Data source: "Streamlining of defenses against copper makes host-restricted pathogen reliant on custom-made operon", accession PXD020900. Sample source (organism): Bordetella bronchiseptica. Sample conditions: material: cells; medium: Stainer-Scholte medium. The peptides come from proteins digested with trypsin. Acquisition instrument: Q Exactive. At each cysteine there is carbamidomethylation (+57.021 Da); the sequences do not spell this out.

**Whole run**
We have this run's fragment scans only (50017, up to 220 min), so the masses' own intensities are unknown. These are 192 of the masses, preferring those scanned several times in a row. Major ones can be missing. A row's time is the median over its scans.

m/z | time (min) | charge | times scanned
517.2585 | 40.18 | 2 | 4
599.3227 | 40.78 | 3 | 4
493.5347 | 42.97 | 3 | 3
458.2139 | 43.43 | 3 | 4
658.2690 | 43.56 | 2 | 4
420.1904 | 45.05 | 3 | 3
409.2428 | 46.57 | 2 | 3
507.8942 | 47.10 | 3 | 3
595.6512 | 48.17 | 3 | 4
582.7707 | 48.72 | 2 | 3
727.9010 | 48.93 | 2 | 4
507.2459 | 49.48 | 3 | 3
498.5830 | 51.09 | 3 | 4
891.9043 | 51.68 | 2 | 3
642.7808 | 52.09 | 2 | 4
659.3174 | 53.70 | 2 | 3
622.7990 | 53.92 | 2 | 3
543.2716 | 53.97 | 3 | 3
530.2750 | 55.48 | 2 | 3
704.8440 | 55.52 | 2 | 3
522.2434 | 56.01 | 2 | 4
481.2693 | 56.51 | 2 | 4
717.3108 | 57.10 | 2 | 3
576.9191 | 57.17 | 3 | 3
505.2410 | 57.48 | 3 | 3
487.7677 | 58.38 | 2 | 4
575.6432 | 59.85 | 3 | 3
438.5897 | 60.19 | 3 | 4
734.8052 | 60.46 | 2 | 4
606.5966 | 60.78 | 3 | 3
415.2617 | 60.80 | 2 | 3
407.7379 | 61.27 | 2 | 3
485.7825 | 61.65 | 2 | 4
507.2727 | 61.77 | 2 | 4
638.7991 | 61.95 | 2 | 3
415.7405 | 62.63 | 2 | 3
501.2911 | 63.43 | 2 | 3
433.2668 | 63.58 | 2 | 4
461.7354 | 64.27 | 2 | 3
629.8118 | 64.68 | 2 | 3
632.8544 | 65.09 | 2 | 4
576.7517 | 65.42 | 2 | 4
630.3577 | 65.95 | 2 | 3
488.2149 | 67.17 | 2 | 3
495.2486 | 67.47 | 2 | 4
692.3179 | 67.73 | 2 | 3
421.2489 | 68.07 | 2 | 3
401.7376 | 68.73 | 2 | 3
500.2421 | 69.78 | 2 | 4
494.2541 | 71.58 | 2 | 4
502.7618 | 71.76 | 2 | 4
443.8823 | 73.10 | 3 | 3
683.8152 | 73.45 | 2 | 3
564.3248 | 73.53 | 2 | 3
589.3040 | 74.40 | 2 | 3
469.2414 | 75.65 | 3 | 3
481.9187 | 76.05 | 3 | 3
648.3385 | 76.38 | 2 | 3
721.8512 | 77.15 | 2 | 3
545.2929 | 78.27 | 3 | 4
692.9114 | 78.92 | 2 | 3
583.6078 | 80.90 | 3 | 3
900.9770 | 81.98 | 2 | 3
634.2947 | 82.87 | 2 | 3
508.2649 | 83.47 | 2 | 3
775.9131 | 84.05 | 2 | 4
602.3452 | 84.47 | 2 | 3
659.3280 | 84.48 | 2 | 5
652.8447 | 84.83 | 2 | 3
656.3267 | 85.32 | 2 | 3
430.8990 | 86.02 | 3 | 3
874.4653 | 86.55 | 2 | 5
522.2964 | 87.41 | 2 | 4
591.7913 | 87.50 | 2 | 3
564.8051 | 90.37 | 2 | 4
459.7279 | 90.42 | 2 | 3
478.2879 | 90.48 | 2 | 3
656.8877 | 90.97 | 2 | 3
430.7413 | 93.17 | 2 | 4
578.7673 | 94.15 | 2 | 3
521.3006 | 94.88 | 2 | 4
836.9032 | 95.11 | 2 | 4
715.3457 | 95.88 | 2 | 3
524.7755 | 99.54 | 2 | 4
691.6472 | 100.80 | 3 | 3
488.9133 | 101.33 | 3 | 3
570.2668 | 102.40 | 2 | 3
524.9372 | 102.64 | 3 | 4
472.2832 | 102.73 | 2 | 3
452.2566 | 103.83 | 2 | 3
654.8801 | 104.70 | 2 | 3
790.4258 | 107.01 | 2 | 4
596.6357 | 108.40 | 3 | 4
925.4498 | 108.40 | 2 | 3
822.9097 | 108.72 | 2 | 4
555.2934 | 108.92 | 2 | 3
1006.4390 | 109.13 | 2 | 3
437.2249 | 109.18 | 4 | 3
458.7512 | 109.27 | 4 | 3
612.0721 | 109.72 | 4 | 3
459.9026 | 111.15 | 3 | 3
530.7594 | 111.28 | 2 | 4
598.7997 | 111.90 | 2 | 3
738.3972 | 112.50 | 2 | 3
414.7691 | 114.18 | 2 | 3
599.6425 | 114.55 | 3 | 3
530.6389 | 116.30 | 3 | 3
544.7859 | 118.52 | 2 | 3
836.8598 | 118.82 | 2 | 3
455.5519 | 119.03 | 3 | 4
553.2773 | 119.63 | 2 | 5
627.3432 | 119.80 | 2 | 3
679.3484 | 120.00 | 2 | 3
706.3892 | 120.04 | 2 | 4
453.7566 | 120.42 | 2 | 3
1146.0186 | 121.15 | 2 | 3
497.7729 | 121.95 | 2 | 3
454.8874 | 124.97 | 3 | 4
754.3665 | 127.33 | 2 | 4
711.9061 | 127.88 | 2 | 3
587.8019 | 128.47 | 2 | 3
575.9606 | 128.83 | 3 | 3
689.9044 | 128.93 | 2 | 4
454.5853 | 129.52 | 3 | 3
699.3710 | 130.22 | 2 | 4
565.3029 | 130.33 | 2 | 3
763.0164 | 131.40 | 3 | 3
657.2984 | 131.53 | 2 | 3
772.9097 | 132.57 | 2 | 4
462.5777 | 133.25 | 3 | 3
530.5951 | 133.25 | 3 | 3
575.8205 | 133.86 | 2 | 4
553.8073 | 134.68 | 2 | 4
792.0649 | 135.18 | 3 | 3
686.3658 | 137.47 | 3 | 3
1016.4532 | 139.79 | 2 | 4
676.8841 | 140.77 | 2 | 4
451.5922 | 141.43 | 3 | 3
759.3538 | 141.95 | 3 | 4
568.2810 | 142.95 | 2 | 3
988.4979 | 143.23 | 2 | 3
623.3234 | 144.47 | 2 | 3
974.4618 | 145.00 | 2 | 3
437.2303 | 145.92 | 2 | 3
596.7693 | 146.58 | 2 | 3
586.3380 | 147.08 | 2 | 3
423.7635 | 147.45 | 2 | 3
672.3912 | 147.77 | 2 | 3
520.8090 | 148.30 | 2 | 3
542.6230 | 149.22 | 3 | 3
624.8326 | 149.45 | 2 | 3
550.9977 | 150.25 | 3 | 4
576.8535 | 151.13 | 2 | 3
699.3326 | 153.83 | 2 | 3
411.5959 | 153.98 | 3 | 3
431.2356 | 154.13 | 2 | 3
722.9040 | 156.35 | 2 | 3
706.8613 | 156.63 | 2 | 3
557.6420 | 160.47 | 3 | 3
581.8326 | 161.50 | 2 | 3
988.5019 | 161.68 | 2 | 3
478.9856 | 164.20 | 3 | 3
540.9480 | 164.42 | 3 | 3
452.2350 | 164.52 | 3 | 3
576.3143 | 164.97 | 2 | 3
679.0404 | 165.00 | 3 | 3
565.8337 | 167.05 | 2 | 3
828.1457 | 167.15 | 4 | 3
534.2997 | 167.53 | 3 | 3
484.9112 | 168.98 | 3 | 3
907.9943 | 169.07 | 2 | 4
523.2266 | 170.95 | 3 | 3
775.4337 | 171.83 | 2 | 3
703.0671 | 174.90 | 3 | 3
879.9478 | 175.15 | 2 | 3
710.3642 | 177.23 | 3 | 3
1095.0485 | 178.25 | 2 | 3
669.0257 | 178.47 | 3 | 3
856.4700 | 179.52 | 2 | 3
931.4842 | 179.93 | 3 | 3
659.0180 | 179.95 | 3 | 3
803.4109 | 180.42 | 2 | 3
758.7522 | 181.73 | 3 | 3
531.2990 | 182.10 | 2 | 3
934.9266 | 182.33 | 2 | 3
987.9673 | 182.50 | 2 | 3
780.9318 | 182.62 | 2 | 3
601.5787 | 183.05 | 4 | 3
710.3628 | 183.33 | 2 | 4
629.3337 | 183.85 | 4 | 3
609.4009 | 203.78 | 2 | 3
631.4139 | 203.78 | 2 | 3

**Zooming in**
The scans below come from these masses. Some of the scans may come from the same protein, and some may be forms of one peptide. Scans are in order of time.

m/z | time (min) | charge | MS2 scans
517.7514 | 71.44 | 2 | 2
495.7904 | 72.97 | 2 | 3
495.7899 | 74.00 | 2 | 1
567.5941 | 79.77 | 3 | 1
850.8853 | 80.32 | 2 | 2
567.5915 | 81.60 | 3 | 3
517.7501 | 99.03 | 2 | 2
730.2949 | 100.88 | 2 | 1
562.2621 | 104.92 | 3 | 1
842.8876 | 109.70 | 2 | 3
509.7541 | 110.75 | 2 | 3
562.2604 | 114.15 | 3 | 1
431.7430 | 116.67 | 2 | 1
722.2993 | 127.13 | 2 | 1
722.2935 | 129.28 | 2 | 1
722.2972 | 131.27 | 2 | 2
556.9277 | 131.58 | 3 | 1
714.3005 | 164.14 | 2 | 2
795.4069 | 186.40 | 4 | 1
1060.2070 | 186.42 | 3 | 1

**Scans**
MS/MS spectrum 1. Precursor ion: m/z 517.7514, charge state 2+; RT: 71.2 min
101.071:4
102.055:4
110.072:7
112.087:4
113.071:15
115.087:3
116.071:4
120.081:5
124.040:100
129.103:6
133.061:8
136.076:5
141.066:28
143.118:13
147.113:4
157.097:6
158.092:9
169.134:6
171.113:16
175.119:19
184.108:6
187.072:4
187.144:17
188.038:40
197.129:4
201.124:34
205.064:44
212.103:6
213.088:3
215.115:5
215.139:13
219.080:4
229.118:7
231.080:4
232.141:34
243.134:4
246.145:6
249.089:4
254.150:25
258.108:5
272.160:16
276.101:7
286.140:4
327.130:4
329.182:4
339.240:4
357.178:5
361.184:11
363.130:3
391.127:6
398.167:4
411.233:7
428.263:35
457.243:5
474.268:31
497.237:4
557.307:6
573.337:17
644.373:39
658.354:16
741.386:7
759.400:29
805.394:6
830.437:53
Interpretation: GM[Oxidation]ADAVLEGR
Estimated confidence: 0.99
Could also be: none
Assigned peaks: 102.055 (imm(E)) | 112.087 (imm(R-NH3)) | 141.066 (b2-CH4SO) | 158.092 (y1-NH3) | 175.119 (y1) | 205.064 (b2) | 212.103 (b3-CH4SO) | 215.115 (y2-NH3) | 232.141 (y2) | 258.108 (internal ADA) | 276.101 (b3) | 286.140 (internal DAV) | 327.130 (b4-CH4SO) | 357.178 (internal ADAV) | 361.184 (y3) | 391.127 (b4) | 398.167 (b5-CH4SO) | 457.243 (y4-NH3) | 474.268 (y4) | 497.237 (b6-CH4SO) | 573.337 (y5) | 644.373 (y6) | 741.386 (y7-H2O) | 759.400 (y7) | 830.437 (y8)

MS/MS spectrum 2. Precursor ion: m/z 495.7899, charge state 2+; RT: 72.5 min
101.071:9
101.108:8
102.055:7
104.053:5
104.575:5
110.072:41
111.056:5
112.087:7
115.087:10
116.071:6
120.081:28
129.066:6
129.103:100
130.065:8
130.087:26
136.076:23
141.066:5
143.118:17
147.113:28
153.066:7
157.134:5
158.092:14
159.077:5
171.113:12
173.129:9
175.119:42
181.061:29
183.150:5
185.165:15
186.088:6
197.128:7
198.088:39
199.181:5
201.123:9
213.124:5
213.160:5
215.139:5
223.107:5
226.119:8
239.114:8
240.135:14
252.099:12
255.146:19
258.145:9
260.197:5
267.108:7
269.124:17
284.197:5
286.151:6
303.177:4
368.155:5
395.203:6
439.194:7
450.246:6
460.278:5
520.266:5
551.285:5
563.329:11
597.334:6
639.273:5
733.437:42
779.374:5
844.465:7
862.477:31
Interpretation: KEGLLFQR
Estimated confidence: 0.99
Could also be: none
Assigned peaks: 101.071 (imm(Q)) | 101.108 (a1) | 102.055 (imm(E)) | 112.087 (imm(R-NH3)) | 120.081 (imm(F)) | 158.092 (y1-NH3) | 175.119 (y1) | 240.135 (b2-H2O) | 258.145 (b2) | 284.197 (internal GLL) | 286.151 (y2-NH3) | 303.177 (y2) | 450.246 (y3) | 563.329 (y4) | 733.437 (y6) | 844.465 (y7-H2O) | 862.477 (y7)

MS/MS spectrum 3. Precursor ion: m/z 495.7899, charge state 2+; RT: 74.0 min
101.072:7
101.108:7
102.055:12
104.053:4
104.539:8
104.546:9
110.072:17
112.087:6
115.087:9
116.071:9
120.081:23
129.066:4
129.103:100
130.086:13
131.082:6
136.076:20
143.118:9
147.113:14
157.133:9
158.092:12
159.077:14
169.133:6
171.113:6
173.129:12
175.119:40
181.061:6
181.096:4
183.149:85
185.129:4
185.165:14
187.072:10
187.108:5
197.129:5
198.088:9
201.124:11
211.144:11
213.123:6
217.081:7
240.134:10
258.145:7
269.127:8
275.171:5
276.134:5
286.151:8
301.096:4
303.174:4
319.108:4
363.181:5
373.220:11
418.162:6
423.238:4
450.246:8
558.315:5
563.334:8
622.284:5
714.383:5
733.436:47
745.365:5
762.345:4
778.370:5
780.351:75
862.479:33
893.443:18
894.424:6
Same precursor as scan 2, but 2 min later. Recurring here: that scan's b2, y1, y2, y3, y4, y6 and y7.
Interpretation: KEGLLFQR
Estimated confidence: 0.99
Could also be: none
Assigned peaks: 101.072 (imm(Q)) | 101.108 (a1) | 102.055 (imm(E)) | 112.087 (imm(R-NH3)) | 120.081 (imm(F)) | 158.092 (y1-NH3) | 175.119 (y1) | 240.134 (b2-H2O) | 258.145 (b2) | 286.151 (y2-NH3) | 303.174 (y2) | 450.246 (y3) | 563.334 (y4) | 733.436 (y6) | 862.479 (y7)

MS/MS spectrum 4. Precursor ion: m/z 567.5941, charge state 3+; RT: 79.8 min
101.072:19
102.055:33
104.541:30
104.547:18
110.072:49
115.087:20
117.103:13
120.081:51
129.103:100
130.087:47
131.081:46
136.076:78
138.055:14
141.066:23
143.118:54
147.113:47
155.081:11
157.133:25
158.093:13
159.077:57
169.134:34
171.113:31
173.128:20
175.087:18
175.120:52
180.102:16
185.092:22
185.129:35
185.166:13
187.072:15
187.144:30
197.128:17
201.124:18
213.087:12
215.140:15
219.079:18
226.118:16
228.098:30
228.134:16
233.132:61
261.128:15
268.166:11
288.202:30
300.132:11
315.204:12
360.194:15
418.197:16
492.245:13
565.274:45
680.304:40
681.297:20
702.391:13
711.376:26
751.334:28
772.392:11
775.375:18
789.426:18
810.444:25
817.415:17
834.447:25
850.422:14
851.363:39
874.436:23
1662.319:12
Interpretation: LKDM[Oxidation]EAM[Oxidation]VADGGFER
Estimated confidence: 0.90
Could also be: none
Assigned peaks: 102.055 (imm(E)) | 120.081 (imm(F)) | 158.093 (y1-NH3) | 175.120 (y1) | 226.118 (y3²⁺) | 565.274 (y5) | 680.304 (y6) | 751.334 (y7) | 850.422 (y8) | 851.363 (b7)

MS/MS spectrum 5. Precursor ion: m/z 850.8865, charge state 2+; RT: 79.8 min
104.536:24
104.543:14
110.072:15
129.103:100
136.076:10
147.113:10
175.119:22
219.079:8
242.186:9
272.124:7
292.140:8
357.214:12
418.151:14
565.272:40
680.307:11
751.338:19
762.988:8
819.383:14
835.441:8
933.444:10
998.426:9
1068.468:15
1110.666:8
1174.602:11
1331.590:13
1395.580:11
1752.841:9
Same neutral mass as scan 4, at another charge and at about the same time. The peaks in common include that scan's y1, y5, y6 and y7.
Interpretation: LKDM[Oxidation]EAM[Oxidation]VADGGFER
Estimated confidence: 0.98
Could also be: none
Assigned peaks: 175.119 (y1) | 242.186 (b2) | 357.214 (b3) | 565.272 (y5) | 680.307 (y6) | 751.338 (y7) | 933.444 (y9-CH4SO) | 1068.468 (y10) | 1395.580 (y13-CH4SO)

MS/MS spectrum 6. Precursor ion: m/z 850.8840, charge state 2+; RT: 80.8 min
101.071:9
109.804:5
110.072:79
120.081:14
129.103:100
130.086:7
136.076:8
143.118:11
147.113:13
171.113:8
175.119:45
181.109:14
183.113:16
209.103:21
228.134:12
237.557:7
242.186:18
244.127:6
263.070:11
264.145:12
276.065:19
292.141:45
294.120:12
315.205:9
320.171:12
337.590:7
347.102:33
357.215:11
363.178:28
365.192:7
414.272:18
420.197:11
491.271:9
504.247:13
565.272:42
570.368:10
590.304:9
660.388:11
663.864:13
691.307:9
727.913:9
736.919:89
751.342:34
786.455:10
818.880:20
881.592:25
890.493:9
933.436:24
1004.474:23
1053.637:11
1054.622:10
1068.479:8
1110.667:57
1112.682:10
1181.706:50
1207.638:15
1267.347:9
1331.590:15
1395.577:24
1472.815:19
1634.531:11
The same precursor as scan 5. Recurring here: that scan's b2, b3, y1, y5, y7 and y10.
Interpretation: LKDM[Oxidation]EAM[Oxidation]VADGGFER
Estimated confidence: 0.99
Could also be: none
Assigned peaks: 120.081 (imm(F)) | 175.119 (y1) | 242.186 (b2) | 357.215 (b3) | 504.247 (b4) | 565.272 (y5) | 751.342 (y7) | 1004.474 (y10-CH4SO) | 1068.479 (y10)
Probably mixed in: GAVPGHAGGDVIVRPAVK (2+, m/z 850.48): 147.113 (y1) | 228.134 (b3) | 414.272 (y4) | 590.304 (b7) | 881.592 (y8) | 1053.637 (y10) | 1110.667 (y11) | 1181.706 (y12)

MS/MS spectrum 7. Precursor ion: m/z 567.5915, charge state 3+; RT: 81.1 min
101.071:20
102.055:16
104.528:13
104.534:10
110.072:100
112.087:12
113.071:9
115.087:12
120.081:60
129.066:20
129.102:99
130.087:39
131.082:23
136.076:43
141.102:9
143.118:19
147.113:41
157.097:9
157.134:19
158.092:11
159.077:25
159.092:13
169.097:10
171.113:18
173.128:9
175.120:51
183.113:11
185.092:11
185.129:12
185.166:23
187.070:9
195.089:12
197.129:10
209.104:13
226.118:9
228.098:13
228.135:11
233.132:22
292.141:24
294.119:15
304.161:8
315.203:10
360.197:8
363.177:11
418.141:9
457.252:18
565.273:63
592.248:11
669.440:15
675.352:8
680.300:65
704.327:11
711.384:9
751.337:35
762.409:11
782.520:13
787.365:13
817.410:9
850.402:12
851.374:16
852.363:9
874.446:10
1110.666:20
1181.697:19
The same neutral mass as scan 6, at another charge and at about the same time. The peaks in common include that scan's y1, y5 and y7.
Interpretation: LKDM[Oxidation]EAM[Oxidation]VADGGFER
Estimated confidence: 0.99
Could also be: none
Assigned peaks: 102.055 (imm(E)) | 112.087 (imm(R-NH3)) | 120.081 (imm(F)) | 158.092 (y1-NH3) | 175.120 (y1) | 226.118 (y3²⁺) | 304.161 (y2) | 565.273 (y5) | 680.300 (y6) | 704.327 (b6) | 751.337 (y7) | 787.365 (b7-CH4SO) | 850.402 (y8) | 851.374 (b7)
Probably mixed in: GAVPGHAGGDVIVRPAVK (3+, m/z 567.33): 129.066 (b2) | 147.113 (y1) | 228.135 (b3) | 669.440 (y6) | 782.520 (y7) | 1110.666 (y11) | 1181.697 (y12)

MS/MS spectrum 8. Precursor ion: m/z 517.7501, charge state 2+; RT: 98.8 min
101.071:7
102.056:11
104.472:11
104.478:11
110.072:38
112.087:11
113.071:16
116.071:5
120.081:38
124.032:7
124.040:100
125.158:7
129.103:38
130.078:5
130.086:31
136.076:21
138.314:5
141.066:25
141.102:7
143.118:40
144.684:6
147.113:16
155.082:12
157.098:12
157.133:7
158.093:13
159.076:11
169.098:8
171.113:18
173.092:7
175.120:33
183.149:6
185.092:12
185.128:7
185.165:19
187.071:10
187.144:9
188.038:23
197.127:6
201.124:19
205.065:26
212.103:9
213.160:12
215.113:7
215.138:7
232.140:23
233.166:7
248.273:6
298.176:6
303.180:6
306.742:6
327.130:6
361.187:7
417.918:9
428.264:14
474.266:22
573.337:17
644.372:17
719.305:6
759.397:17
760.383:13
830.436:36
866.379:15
The same precursor as scan 1, but 28 min later. Recurring here: scan 1's y1, y2, y3, y4, y5, y6, y7 and y8.
Interpretation: GM[Oxidation]ADAVLEGR
Estimated confidence: 0.99
Could also be: none
Assigned peaks: 102.056 (imm(E)) | 112.087 (imm(R-NH3)) | 141.066 (b2-CH4SO) | 158.093 (y1-NH3) | 175.120 (y1) | 205.065 (b2) | 212.103 (b3-CH4SO) | 215.113 (y2-NH3) | 232.140 (y2) | 327.130 (b4-CH4SO) | 361.187 (y3) | 474.266 (y4) | 573.337 (y5) | 644.372 (y6) | 759.397 (y7) | 830.436 (y8)

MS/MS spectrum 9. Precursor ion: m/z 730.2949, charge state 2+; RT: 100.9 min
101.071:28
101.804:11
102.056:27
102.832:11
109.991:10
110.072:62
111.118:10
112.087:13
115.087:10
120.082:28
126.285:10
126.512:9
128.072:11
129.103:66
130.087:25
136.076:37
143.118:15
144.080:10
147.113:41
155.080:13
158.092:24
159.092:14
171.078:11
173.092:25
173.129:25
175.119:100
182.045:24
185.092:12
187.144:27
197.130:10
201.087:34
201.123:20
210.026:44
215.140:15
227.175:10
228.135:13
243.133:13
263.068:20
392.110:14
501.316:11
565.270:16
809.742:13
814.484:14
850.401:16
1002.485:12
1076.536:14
Relative to scan 7, this peptide measures about 241.18 Da lighter. Recurring here: that scan's y1, y5 and y8.
Interpretation: DM[Oxidation]EAM[Oxidation]VADGGFER
Estimated confidence: 0.90
Could also be: none
Assigned peaks: 102.056 (imm(E)) | 112.087 (imm(R-NH3)) | 120.082 (imm(F)) | 158.092 (y1-NH3) | 175.119 (y1) | 263.068 (b2) | 392.110 (b3) | 565.270 (y5) | 850.401 (y8)

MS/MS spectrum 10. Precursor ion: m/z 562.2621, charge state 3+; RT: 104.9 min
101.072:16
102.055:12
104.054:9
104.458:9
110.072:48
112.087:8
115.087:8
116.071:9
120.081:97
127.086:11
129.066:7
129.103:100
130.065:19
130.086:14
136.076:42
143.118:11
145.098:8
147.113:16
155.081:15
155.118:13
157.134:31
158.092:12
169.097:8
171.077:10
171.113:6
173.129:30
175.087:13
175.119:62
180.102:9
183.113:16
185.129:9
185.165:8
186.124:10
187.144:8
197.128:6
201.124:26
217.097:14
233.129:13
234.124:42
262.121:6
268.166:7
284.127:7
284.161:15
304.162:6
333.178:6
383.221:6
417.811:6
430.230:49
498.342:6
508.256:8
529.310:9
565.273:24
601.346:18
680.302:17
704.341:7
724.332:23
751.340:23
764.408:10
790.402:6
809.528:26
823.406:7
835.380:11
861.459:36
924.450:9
Relative to scan 7, this peptide measures about 15.99 Da lighter. Shared peaks include that scan's b6, y1, y2, y5, y6 and y7. Moved by the same mass: that scan's b7 to 835.380.
Interpretation: LKDM[Oxidation]EAMVADGGFER
Estimated confidence: 0.75
Could also be: LKDMEAM[Oxidation]VADGGFER [0.20]
Assigned peaks for the leading candidate: 102.055 (imm(E)) | 104.054 (imm(M)) | 112.087 (imm(R-NH3)) | 120.081 (imm(F)) | 158.092 (y1-NH3) | 175.119 (y1) | 262.121 (internal GGF) | 304.162 (y2) | 508.256 (y4) | 565.273 (y5) | 680.302 (y6) | 704.341 (b6) | 751.340 (y7) | 835.380 (b7)
Probably mixed in: LSTVYMPGEK (2+, m/z 562.79): 147.113 (y1) | 201.124 (b2) | 333.178 (y3) | 430.230 (y4) | 724.332 (y6) | 823.406 (y7) | 924.450 (y8)

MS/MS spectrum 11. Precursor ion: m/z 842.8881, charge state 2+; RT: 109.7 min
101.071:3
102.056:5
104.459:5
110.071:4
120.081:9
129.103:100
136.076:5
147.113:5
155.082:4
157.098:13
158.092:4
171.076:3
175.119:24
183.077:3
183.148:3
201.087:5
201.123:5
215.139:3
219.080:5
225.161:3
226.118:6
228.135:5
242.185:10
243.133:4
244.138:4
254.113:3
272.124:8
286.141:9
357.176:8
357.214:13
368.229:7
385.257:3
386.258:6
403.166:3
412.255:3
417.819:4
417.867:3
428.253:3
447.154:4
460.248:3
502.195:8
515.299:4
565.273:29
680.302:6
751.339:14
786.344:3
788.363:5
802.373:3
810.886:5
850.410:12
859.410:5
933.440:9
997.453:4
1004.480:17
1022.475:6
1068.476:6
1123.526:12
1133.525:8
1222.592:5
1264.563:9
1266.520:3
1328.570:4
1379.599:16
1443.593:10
Relative to scan 7, the neutral mass is about 15.99 Da lighter. Recurring here: scan 7's y1, y5, y6, y7 and y8.
Interpretation: LKDMEAM[Oxidation]VADGGFER
Estimated confidence: 0.99
Could also be: none
Assigned peaks: 102.056 (imm(E)) | 120.081 (imm(F)) | 158.092 (y1-NH3) | 175.119 (y1) | 225.161 (b2-NH3) | 242.185 (b2) | 286.141 (internal VAD) | 357.214 (b3) | 447.154 (internal DMEA) | 565.273 (y5) | 680.302 (y6) | 751.339 (y7) | 786.344 (y14²⁺) | 810.886 (p-CH4SO²⁺) | 850.410 (y8) | 933.440 (y9-CH4SO) | 997.453 (y9) | 1004.480 (y10-CH4SO) | 1068.476 (y10) | 1133.525 (y11-CH4SO) | 1264.563 (y12-CH4SO) | 1328.570 (y12) | 1379.599 (y13-CH4SO) | 1443.593 (y13)

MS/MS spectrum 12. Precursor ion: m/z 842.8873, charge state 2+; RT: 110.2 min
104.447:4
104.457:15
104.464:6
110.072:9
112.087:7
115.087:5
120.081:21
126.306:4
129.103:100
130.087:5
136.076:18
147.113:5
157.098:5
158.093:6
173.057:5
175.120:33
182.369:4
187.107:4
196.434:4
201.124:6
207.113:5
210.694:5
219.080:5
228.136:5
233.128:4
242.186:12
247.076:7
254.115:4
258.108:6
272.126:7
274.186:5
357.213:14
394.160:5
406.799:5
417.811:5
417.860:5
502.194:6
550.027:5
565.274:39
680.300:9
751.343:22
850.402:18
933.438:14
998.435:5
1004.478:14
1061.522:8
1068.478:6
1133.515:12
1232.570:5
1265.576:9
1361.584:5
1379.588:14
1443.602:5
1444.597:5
The same precursor as scan 11. Recurring here: that scan's b3, y1, y5, y6, y7, y8, y10 and y13.
Interpretation: LKDMEAM[Oxidation]VADGGFER
Estimated confidence: 0.95
Could also be: none
Assigned peaks: 112.087 (imm(R-NH3)) | 120.081 (imm(F)) | 158.093 (y1-NH3) | 175.120 (y1) | 242.186 (b2) | 357.213 (b3) | 565.274 (y5) | 680.300 (y6) | 751.343 (y7) | 850.402 (y8) | 933.438 (y9-CH4SO) | 1004.478 (y10-CH4SO) | 1068.478 (y10) | 1133.515 (y11-CH4SO) | 1379.588 (y13-CH4SO) | 1443.602 (y13) | 1444.597 (y13 13C)

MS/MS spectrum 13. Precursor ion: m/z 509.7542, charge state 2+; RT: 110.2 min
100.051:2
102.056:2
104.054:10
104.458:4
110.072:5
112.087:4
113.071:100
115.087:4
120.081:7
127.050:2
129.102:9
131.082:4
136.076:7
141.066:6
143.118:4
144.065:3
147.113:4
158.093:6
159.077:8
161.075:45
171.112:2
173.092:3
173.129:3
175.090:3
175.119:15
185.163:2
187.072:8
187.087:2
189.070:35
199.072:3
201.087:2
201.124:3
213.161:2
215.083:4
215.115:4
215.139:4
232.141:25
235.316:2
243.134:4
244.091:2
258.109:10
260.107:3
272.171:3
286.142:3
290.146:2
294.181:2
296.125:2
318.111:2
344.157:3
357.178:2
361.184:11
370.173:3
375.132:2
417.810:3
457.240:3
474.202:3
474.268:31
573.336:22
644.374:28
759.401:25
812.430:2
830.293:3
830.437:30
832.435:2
Compared with scan 8, this peptide measures about 15.99 Da lighter. Recurring here: scan 8's y1, y2, y3, y4, y5, y6, y7 and y8. Shifted by that mass: scan 8's b2 to 189.070.
Interpretation: GMADAVLEGR
Estimated confidence: 0.99
Could also be: none
Assigned peaks: 102.056 (imm(E)) | 104.054 (imm(M)) | 112.087 (imm(R-NH3)) | 143.118 (internal AV-CO) | 158.093 (y1-NH3) | 159.077 (internal AD-CO) | 161.075 (a2) | 171.112 (internal AV) | 175.119 (y1) | 185.163 (internal VL-CO) | 187.072 (internal AD) | 189.070 (b2) | 213.161 (internal VL) | 215.115 (y2-NH3) | 215.139 (internal LE-CO) | 232.141 (y2) | 243.134 (internal LE) | 258.109 (internal ADA) | 260.107 (b3) | 286.142 (internal DAV) | 318.111 (internal MAD) | 344.157 (y3-NH3) | 357.178 (internal ADAV) | 361.184 (y3) | 375.132 (b4) | 457.240 (y4-NH3) | 474.268 (y4) | 573.336 (y5) | 644.374 (y6) | 759.401 (y7) | 812.430 (y8-H2O) | 830.437 (y8)

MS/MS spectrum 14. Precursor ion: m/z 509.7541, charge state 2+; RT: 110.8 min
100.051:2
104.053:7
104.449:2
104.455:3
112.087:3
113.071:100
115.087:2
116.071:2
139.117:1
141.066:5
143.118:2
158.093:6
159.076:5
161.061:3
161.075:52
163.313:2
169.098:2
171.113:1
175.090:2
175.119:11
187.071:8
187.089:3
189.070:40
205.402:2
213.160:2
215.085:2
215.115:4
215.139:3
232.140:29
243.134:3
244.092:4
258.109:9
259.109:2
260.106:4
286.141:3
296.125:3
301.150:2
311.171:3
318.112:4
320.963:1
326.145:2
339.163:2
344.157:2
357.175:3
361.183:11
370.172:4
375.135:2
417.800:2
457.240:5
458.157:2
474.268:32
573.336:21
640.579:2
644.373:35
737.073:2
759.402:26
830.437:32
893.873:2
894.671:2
The same precursor as scan 13. Recurring here: that scan's y1, y2, y3, y4, y5, y6, y7 and y8.
Interpretation: GMADAVLEGR
Estimated confidence: 0.99
Could also be: none
Assigned peaks: 104.053 (imm(M)) | 112.087 (imm(R-NH3)) | 143.118 (internal AV-CO) | 158.093 (y1-NH3) | 159.076 (internal AD-CO) | 161.075 (a2) | 171.113 (internal AV) | 175.119 (y1) | 187.071 (internal AD) | 189.070 (b2) | 213.160 (internal VL) | 215.115 (y2-NH3) | 215.139 (internal LE-CO) | 232.140 (y2) | 243.134 (internal LE) | 258.109 (internal ADA) | 260.106 (b3) | 286.141 (internal DAV) | 318.112 (internal MAD) | 344.157 (y3-NH3) | 357.175 (internal ADAV) | 361.183 (y3) | 375.135 (b4) | 457.240 (y4-NH3) | 474.268 (y4) | 573.336 (y5) | 644.373 (y6) | 759.402 (y7) | 830.437 (y8)

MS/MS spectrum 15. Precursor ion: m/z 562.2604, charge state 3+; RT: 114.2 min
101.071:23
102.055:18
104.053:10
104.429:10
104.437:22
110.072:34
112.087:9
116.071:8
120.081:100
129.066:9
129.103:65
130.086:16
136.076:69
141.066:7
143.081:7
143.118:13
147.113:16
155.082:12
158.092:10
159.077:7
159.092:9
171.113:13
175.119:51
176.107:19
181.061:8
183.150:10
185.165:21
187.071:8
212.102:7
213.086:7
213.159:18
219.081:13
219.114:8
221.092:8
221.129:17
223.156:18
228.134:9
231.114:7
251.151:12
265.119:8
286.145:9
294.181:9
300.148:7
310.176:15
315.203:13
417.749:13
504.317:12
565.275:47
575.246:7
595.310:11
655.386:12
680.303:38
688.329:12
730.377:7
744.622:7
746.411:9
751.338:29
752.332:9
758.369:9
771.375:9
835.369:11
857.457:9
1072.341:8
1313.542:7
The same neutral mass as scan 12, at another charge, but 4 min later. Recurring here: that scan's y1, y5, y6 and y7.
Interpretation: LKDMEAM[Oxidation]VADGGFER
Estimated confidence: 0.80
Could also be: LKDM[Oxidation]EAMVADGGFER [0.05]
Assigned peaks for the leading candidate: 102.055 (imm(E)) | 104.053 (imm(M)) | 112.087 (imm(R-NH3)) | 120.081 (imm(F)) | 158.092 (y1-NH3) | 175.119 (y1) | 300.148 (b5-H2O²⁺) | 565.275 (y5) | 680.303 (y6) | 688.329 (b6) | 751.338 (y7) | 771.375 (b7-CH4SO) | 835.369 (b7)

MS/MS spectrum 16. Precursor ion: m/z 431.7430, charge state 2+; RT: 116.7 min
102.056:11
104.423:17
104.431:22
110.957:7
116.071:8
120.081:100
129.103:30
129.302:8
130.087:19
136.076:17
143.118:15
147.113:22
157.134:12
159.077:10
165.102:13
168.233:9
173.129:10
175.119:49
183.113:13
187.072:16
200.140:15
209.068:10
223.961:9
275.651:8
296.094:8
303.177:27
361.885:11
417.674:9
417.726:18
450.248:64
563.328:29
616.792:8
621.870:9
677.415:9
Relative to scan 2, this peptide measures about 128.09 Da lighter. The peaks in common include scan 2's y1, y2, y3 and y4.
Interpretation: EGLLFQR
Estimated confidence: 0.99
Could also be: none
Assigned peaks: 102.056 (a1) | 120.081 (imm(F)) | 159.077 (a2) | 175.119 (y1) | 187.072 (b2) | 303.177 (y2) | 450.248 (y3) | 563.328 (y4)

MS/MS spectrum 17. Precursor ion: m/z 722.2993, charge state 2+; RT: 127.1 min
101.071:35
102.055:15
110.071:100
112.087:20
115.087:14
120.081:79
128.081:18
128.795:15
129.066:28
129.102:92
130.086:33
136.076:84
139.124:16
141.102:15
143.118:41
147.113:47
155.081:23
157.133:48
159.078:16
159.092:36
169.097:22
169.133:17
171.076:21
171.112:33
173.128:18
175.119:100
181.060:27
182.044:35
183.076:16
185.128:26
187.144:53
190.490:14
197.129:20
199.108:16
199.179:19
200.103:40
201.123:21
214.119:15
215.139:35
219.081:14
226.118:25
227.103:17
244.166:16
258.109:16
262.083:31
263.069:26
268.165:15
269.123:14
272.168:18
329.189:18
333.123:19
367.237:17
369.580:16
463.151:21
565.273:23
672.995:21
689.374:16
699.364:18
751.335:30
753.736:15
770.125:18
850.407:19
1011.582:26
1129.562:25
Relative to scan 9, this peptide measures about 15.99 Da lighter. Shared peaks include scan 9's b2, y1, y5 and y8.
Interpretation: DM[Oxidation]EAMVADGGFER
Estimated confidence: 0.95
Could also be: none
Assigned peaks: 102.055 (imm(E)) | 112.087 (imm(R-NH3)) | 120.081 (imm(F)) | 175.119 (y1) | 263.069 (b2) | 463.151 (b4) | 565.273 (y5) | 751.335 (y7) | 850.407 (y8)

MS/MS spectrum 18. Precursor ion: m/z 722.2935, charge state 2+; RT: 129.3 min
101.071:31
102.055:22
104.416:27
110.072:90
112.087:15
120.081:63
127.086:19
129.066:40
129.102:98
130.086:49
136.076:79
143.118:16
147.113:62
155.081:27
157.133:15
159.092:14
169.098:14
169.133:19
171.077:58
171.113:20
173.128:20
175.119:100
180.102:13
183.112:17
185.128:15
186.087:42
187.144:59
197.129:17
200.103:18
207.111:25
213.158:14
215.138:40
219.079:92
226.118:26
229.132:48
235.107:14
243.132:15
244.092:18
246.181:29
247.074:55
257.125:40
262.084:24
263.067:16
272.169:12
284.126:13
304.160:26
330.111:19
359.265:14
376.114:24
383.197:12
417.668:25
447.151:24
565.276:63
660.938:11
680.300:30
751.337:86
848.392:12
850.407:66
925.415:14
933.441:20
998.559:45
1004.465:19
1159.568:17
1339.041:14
Same precursor as scan 17, but 2 min later. A modification may sit on another residue here, which would move the fragments between the two sites. Shared peaks include scan 17's y1, y5, y7 and y8.
Interpretation: DMEAM[Oxidation]VADGGFER
Estimated confidence: 0.90
Could also be: none
Assigned peaks: 102.055 (imm(E)) | 112.087 (imm(R-NH3)) | 120.081 (imm(F)) | 175.119 (y1) | 219.079 (a2) | 244.092 (internal ADG) | 247.074 (b2) | 304.160 (y2) | 376.114 (b3) | 447.151 (b4) | 565.276 (y5) | 680.300 (y6) | 751.337 (y7) | 850.407 (y8) | 933.441 (y9-CH4SO)

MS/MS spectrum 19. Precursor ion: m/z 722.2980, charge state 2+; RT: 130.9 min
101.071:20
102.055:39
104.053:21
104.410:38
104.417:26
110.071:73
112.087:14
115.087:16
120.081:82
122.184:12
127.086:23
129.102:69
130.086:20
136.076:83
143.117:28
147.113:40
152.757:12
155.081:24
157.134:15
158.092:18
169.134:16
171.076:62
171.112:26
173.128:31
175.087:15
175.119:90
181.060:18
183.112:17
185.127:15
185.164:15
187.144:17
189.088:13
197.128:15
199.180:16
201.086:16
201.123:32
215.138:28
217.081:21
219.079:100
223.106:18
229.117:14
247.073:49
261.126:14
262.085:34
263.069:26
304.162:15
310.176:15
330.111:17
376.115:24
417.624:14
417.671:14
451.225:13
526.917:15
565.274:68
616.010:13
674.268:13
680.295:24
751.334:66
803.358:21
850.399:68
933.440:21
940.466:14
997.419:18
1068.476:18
Same precursor as scan 17, but 4 min later. A modification may sit on another residue here, which would move the fragments between the two sites. The peaks in common include that scan's y1, y5, y7 and y8.
Interpretation: DMEAM[Oxidation]VADGGFER
Estimated confidence: 0.99
Could also be: none
Assigned peaks: 102.055 (imm(E)) | 104.053 (imm(M)) | 112.087 (imm(R-NH3)) | 120.081 (imm(F)) | 158.092 (y1-NH3) | 175.119 (y1) | 219.079 (a2) | 247.073 (b2) | 304.162 (y2) | 376.115 (b3) | 451.225 (y3) | 565.274 (y5) | 680.295 (y6) | 751.334 (y7) | 850.399 (y8) | 933.440 (y9-CH4SO) | 1068.476 (y10)

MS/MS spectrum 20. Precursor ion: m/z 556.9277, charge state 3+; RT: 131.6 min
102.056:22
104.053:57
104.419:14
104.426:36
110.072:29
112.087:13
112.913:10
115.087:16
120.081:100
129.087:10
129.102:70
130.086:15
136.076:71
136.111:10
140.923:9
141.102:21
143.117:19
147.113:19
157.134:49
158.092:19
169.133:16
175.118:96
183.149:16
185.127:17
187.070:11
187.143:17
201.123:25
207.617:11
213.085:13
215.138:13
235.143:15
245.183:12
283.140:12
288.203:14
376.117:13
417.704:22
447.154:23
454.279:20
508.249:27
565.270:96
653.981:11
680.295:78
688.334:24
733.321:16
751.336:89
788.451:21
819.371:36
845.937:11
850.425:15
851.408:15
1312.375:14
Relative to scan 12, this peptide measures about 16.00 Da lighter. The peaks in common include that scan's y1, y5, y6 and y7.
Interpretation: LKDMEAMVADGGFER
Estimated confidence: 0.98
Could also be: none
Assigned peaks: 102.056 (imm(E)) | 104.053 (imm(M)) | 112.087 (imm(R-NH3)) | 120.081 (imm(F)) | 158.092 (y1-NH3) | 175.118 (y1) | 187.070 (internal AD) | 283.140 (y5²⁺) | 376.117 (internal DME) | 447.154 (internal DMEA) | 508.249 (y4) | 565.270 (y5) | 680.295 (y6) | 688.334 (b6) | 733.321 (y7-H2O) | 751.336 (y7) | 819.371 (b7)

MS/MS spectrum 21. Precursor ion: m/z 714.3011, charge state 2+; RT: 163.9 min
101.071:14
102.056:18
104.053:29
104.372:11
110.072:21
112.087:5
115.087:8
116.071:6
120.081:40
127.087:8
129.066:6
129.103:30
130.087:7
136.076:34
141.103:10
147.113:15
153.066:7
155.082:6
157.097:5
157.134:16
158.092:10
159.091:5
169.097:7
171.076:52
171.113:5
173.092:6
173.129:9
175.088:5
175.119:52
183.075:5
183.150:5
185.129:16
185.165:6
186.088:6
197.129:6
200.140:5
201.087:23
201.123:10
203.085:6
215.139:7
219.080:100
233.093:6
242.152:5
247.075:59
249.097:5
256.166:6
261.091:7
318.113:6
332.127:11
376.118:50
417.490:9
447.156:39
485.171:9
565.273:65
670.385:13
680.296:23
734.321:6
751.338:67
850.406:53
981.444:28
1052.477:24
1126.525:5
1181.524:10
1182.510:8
Relative to scan 18, the neutral mass is about 15.98 Da lighter. Shared peaks include scan 18's b2, b3, b4, y1, y5, y6, y7 and y8.
Interpretation: DMEAMVADGGFER
Estimated confidence: 0.99
Could also be: none
Assigned peaks: 102.056 (imm(E)) | 104.053 (imm(M)) | 112.087 (imm(R-NH3)) | 120.081 (imm(F)) | 158.092 (y1-NH3) | 171.113 (internal VA) | 173.092 (internal EA-CO) | 175.119 (y1) | 183.075 (internal EA-H2O) | 201.087 (internal EA) | 203.085 (internal AM) | 219.080 (a2) | 233.093 (internal ME-CO) | 247.075 (b2) | 261.091 (internal ME) | 332.127 (internal MEA) | 376.118 (b3) | 447.156 (b4) | 565.273 (y5) | 680.296 (y6) | 751.338 (y7) | 850.406 (y8) | 981.444 (y9) | 1052.477 (y10) | 1181.524 (y11)

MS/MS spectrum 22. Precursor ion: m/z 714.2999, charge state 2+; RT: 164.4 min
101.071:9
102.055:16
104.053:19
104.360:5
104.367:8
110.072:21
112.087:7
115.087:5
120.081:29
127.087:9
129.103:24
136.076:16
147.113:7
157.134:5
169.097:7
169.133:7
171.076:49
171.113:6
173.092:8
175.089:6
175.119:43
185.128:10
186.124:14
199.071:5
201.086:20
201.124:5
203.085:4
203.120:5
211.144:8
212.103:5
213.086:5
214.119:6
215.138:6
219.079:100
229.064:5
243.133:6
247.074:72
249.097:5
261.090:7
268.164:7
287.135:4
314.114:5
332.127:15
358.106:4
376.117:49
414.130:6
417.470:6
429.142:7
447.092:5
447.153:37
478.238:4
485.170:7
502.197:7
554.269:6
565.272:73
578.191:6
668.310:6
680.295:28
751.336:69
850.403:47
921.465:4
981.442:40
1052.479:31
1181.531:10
The same precursor as scan 21. Recurring here: scan 21's y1, y5, y6, y7, y8, y9, y10 and y11.
Interpretation: DMEAMVADGGFER
Estimated confidence: 0.99
Could also be: none
Assigned peaks: 102.055 (imm(E)) | 104.053 (imm(M)) | 112.087 (imm(R-NH3)) | 120.081 (imm(F)) | 171.113 (internal VA) | 173.092 (internal EA-CO) | 175.089 (internal AM-CO) | 175.119 (y1) | 201.086 (internal EA) | 203.085 (internal AM) | 219.079 (a2) | 229.064 (b2-H2O) | 247.074 (b2) | 261.090 (internal ME) | 287.135 (y2-NH3) | 314.114 (internal MEA-H2O) | 332.127 (internal MEA) | 358.106 (b3-H2O) | 376.117 (b3) | 429.142 (b4-H2O) | 447.153 (b4) | 565.272 (y5) | 578.191 (b5) | 680.295 (y6) | 751.336 (y7) | 850.403 (y8) | 981.442 (y9) | 1052.479 (y10) | 1181.531 (y11)

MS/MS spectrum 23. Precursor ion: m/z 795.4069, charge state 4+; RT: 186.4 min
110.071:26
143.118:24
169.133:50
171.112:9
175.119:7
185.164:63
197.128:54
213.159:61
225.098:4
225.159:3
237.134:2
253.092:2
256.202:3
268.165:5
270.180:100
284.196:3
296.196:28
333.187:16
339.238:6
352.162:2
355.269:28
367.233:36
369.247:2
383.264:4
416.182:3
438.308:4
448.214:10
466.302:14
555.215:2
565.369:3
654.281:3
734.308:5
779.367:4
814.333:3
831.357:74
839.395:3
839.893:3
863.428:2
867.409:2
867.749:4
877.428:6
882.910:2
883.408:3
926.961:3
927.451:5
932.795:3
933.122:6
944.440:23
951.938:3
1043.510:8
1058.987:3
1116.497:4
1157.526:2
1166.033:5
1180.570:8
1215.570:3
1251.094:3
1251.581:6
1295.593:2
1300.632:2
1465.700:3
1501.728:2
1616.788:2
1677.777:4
Interpretation: VLGIPVVAVVDTNHSPDGIDHVIPGNDDSAR
Estimated confidence: 0.99
Could also be: none
Assigned peaks: 110.071 (imm(H)) | 143.118 (internal LG-CO) | 169.133 (internal PV-CO) | 171.112 (internal LG) | 175.119 (y1) | 185.164 (a2) | 197.128 (internal PV) | 213.159 (b2) | 225.098 (internal HS) | 237.134 (internal HV) | 253.092 (internal DH) | 268.165 (internal GIP) | 270.180 (b3) | 284.196 (internal LGI) | 296.196 (internal PVV) | 333.187 (y3) | 352.162 (internal DHV) | 355.269 (a4) | 367.233 (internal GIPV) | 369.247 (internal VVAV) | 383.264 (b4) | 416.182 (y8²⁺) | 448.214 (y4) | 466.302 (internal PVVAV) | 565.369 (internal PVVAVV) | 734.308 (y7) | 814.333 (y8-NH3) | 831.357 (y8) | 839.395 (y16²⁺) | 839.893 (y16²⁺ 13C) | 867.409 (y25³⁺) | 867.749 (y25³⁺ 13C) | 882.910 (y17²⁺) | 883.408 (y17²⁺ 13C) | 932.795 (y27³⁺) | 933.122 (y27³⁺ 13C) | 944.440 (y9) | 1043.510 (y10) | 1058.987 (y20²⁺) | 1116.497 (y21²⁺) | 1157.526 (y22-NH3²⁺) | 1166.033 (y22²⁺) | 1180.570 (y11) | 1215.570 (y23²⁺) | 1251.094 (y24²⁺) | 1295.593 (y12) | 1465.700 (y14) | 1677.777 (y16)

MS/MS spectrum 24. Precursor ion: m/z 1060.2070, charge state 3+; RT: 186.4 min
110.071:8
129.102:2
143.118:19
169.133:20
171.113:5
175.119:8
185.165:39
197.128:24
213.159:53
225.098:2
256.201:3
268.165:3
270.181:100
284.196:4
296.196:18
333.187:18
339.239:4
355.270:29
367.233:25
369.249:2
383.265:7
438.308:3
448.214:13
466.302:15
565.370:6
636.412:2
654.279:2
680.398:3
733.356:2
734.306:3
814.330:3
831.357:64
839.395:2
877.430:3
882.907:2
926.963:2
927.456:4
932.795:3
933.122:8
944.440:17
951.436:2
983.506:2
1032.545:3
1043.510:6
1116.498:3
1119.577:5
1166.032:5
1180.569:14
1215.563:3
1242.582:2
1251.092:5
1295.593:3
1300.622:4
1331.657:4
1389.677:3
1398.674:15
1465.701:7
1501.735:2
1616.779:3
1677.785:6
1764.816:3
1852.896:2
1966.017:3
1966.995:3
The same neutral mass as scan 23, in a different charge state and at about the same time. Shared peaks include that scan's y14, y16, y16²⁺, y17²⁺, y21²⁺, y22²⁺, y23²⁺ and y24²⁺.
Interpretation: VLGIPVVAVVDTNHSPDGIDHVIPGNDDSAR
Estimated confidence: 0.99
Could also be: none
Assigned peaks: 110.071 (imm(H)) | 143.118 (internal LG-CO) | 169.133 (internal PV-CO) | 171.113 (internal LG) | 175.119 (y1) | 185.165 (a2) | 197.128 (internal PV) | 213.159 (b2) | 225.098 (internal HS) | 268.165 (internal GIP) | 270.181 (b3) | 284.196 (internal LGI) | 296.196 (internal PVV) | 333.187 (y3) | 355.270 (a4) | 367.233 (internal GIPV) | 369.249 (internal VVAV) | 383.265 (b4) | 448.214 (y4) | 466.302 (internal PVVAV) | 565.370 (internal PVVAVV) | 733.356 (y14²⁺) | 734.306 (y7) | 814.330 (y8-NH3) | 831.357 (y8) | 839.395 (y16²⁺) | 882.907 (y17²⁺) | 944.440 (y9) | 951.436 (y18²⁺) | 1043.510 (y10) | 1116.498 (y21²⁺) | 1166.032 (y22²⁺) | 1180.569 (y11) | 1215.563 (y23²⁺) | 1242.582 (y24-NH3²⁺) | 1251.092 (y24²⁺) | 1295.593 (y12) | 1300.622 (y25²⁺) | 1389.677 (y27-H2O²⁺) | 1398.674 (y27²⁺) | 1465.701 (y14) | 1677.785 (y16) | 1764.816 (y17)

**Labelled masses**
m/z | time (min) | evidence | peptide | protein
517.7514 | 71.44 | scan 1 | GM[Oxidation]ADAVLEGR | rpsB
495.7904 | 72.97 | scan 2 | KEGLLFQR | rpsB
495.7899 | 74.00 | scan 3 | KEGLLFQR | rpsB
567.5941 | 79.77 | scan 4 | LKDM[Oxidation]EAM[Oxidation]VADGGFER | rpsB
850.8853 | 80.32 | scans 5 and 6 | LKDM[Oxidation]EAM[Oxidation]VADGGFER | rpsB
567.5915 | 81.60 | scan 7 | LKDM[Oxidation]EAM[Oxidation]VADGGFER | rpsB
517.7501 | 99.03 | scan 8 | GM[Oxidation]ADAVLEGR | rpsB
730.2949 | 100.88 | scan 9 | DM[Oxidation]EAM[Oxidation]VADGGFER | rpsB
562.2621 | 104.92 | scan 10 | LKDM[Oxidation]EAMVADGGFER (site uncertain) | rpsB
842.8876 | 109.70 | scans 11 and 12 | LKDMEAM[Oxidation]VADGGFER | rpsB
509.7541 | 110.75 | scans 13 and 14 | GMADAVLEGR | rpsB
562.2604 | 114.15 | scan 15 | LKDMEAM[Oxidation]VADGGFER (site uncertain) | rpsB
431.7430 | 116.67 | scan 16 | EGLLFQR | rpsB
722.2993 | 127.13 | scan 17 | DM[Oxidation]EAMVADGGFER | rpsB
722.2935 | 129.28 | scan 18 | DMEAM[Oxidation]VADGGFER | rpsB
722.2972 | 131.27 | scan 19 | DMEAM[Oxidation]VADGGFER | rpsB
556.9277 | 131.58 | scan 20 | LKDMEAMVADGGFER | rpsB
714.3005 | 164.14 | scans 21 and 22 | DMEAMVADGGFER | rpsB
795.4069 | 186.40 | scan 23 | VLGIPVVAVVDTNHSPDGIDHVIPGNDDSAR | rpsB
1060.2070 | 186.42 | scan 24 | VLGIPVVAVVDTNHSPDGIDHVIPGNDDSAR | rpsB

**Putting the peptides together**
- Scans 1, 2, 3, 4, 5, 6, 7, 8, 9, 10, 11, 12, 13, 14, 15, 16, 17, 18, 19, 20, 21, 22, 23 and 24: 6 peptides of Small ribosomal subunit protein uS2 (rpsB, Q7WJ94). These scans cover residues 112-126, 130-137, 176-206 and 214-223 of its 249 residues.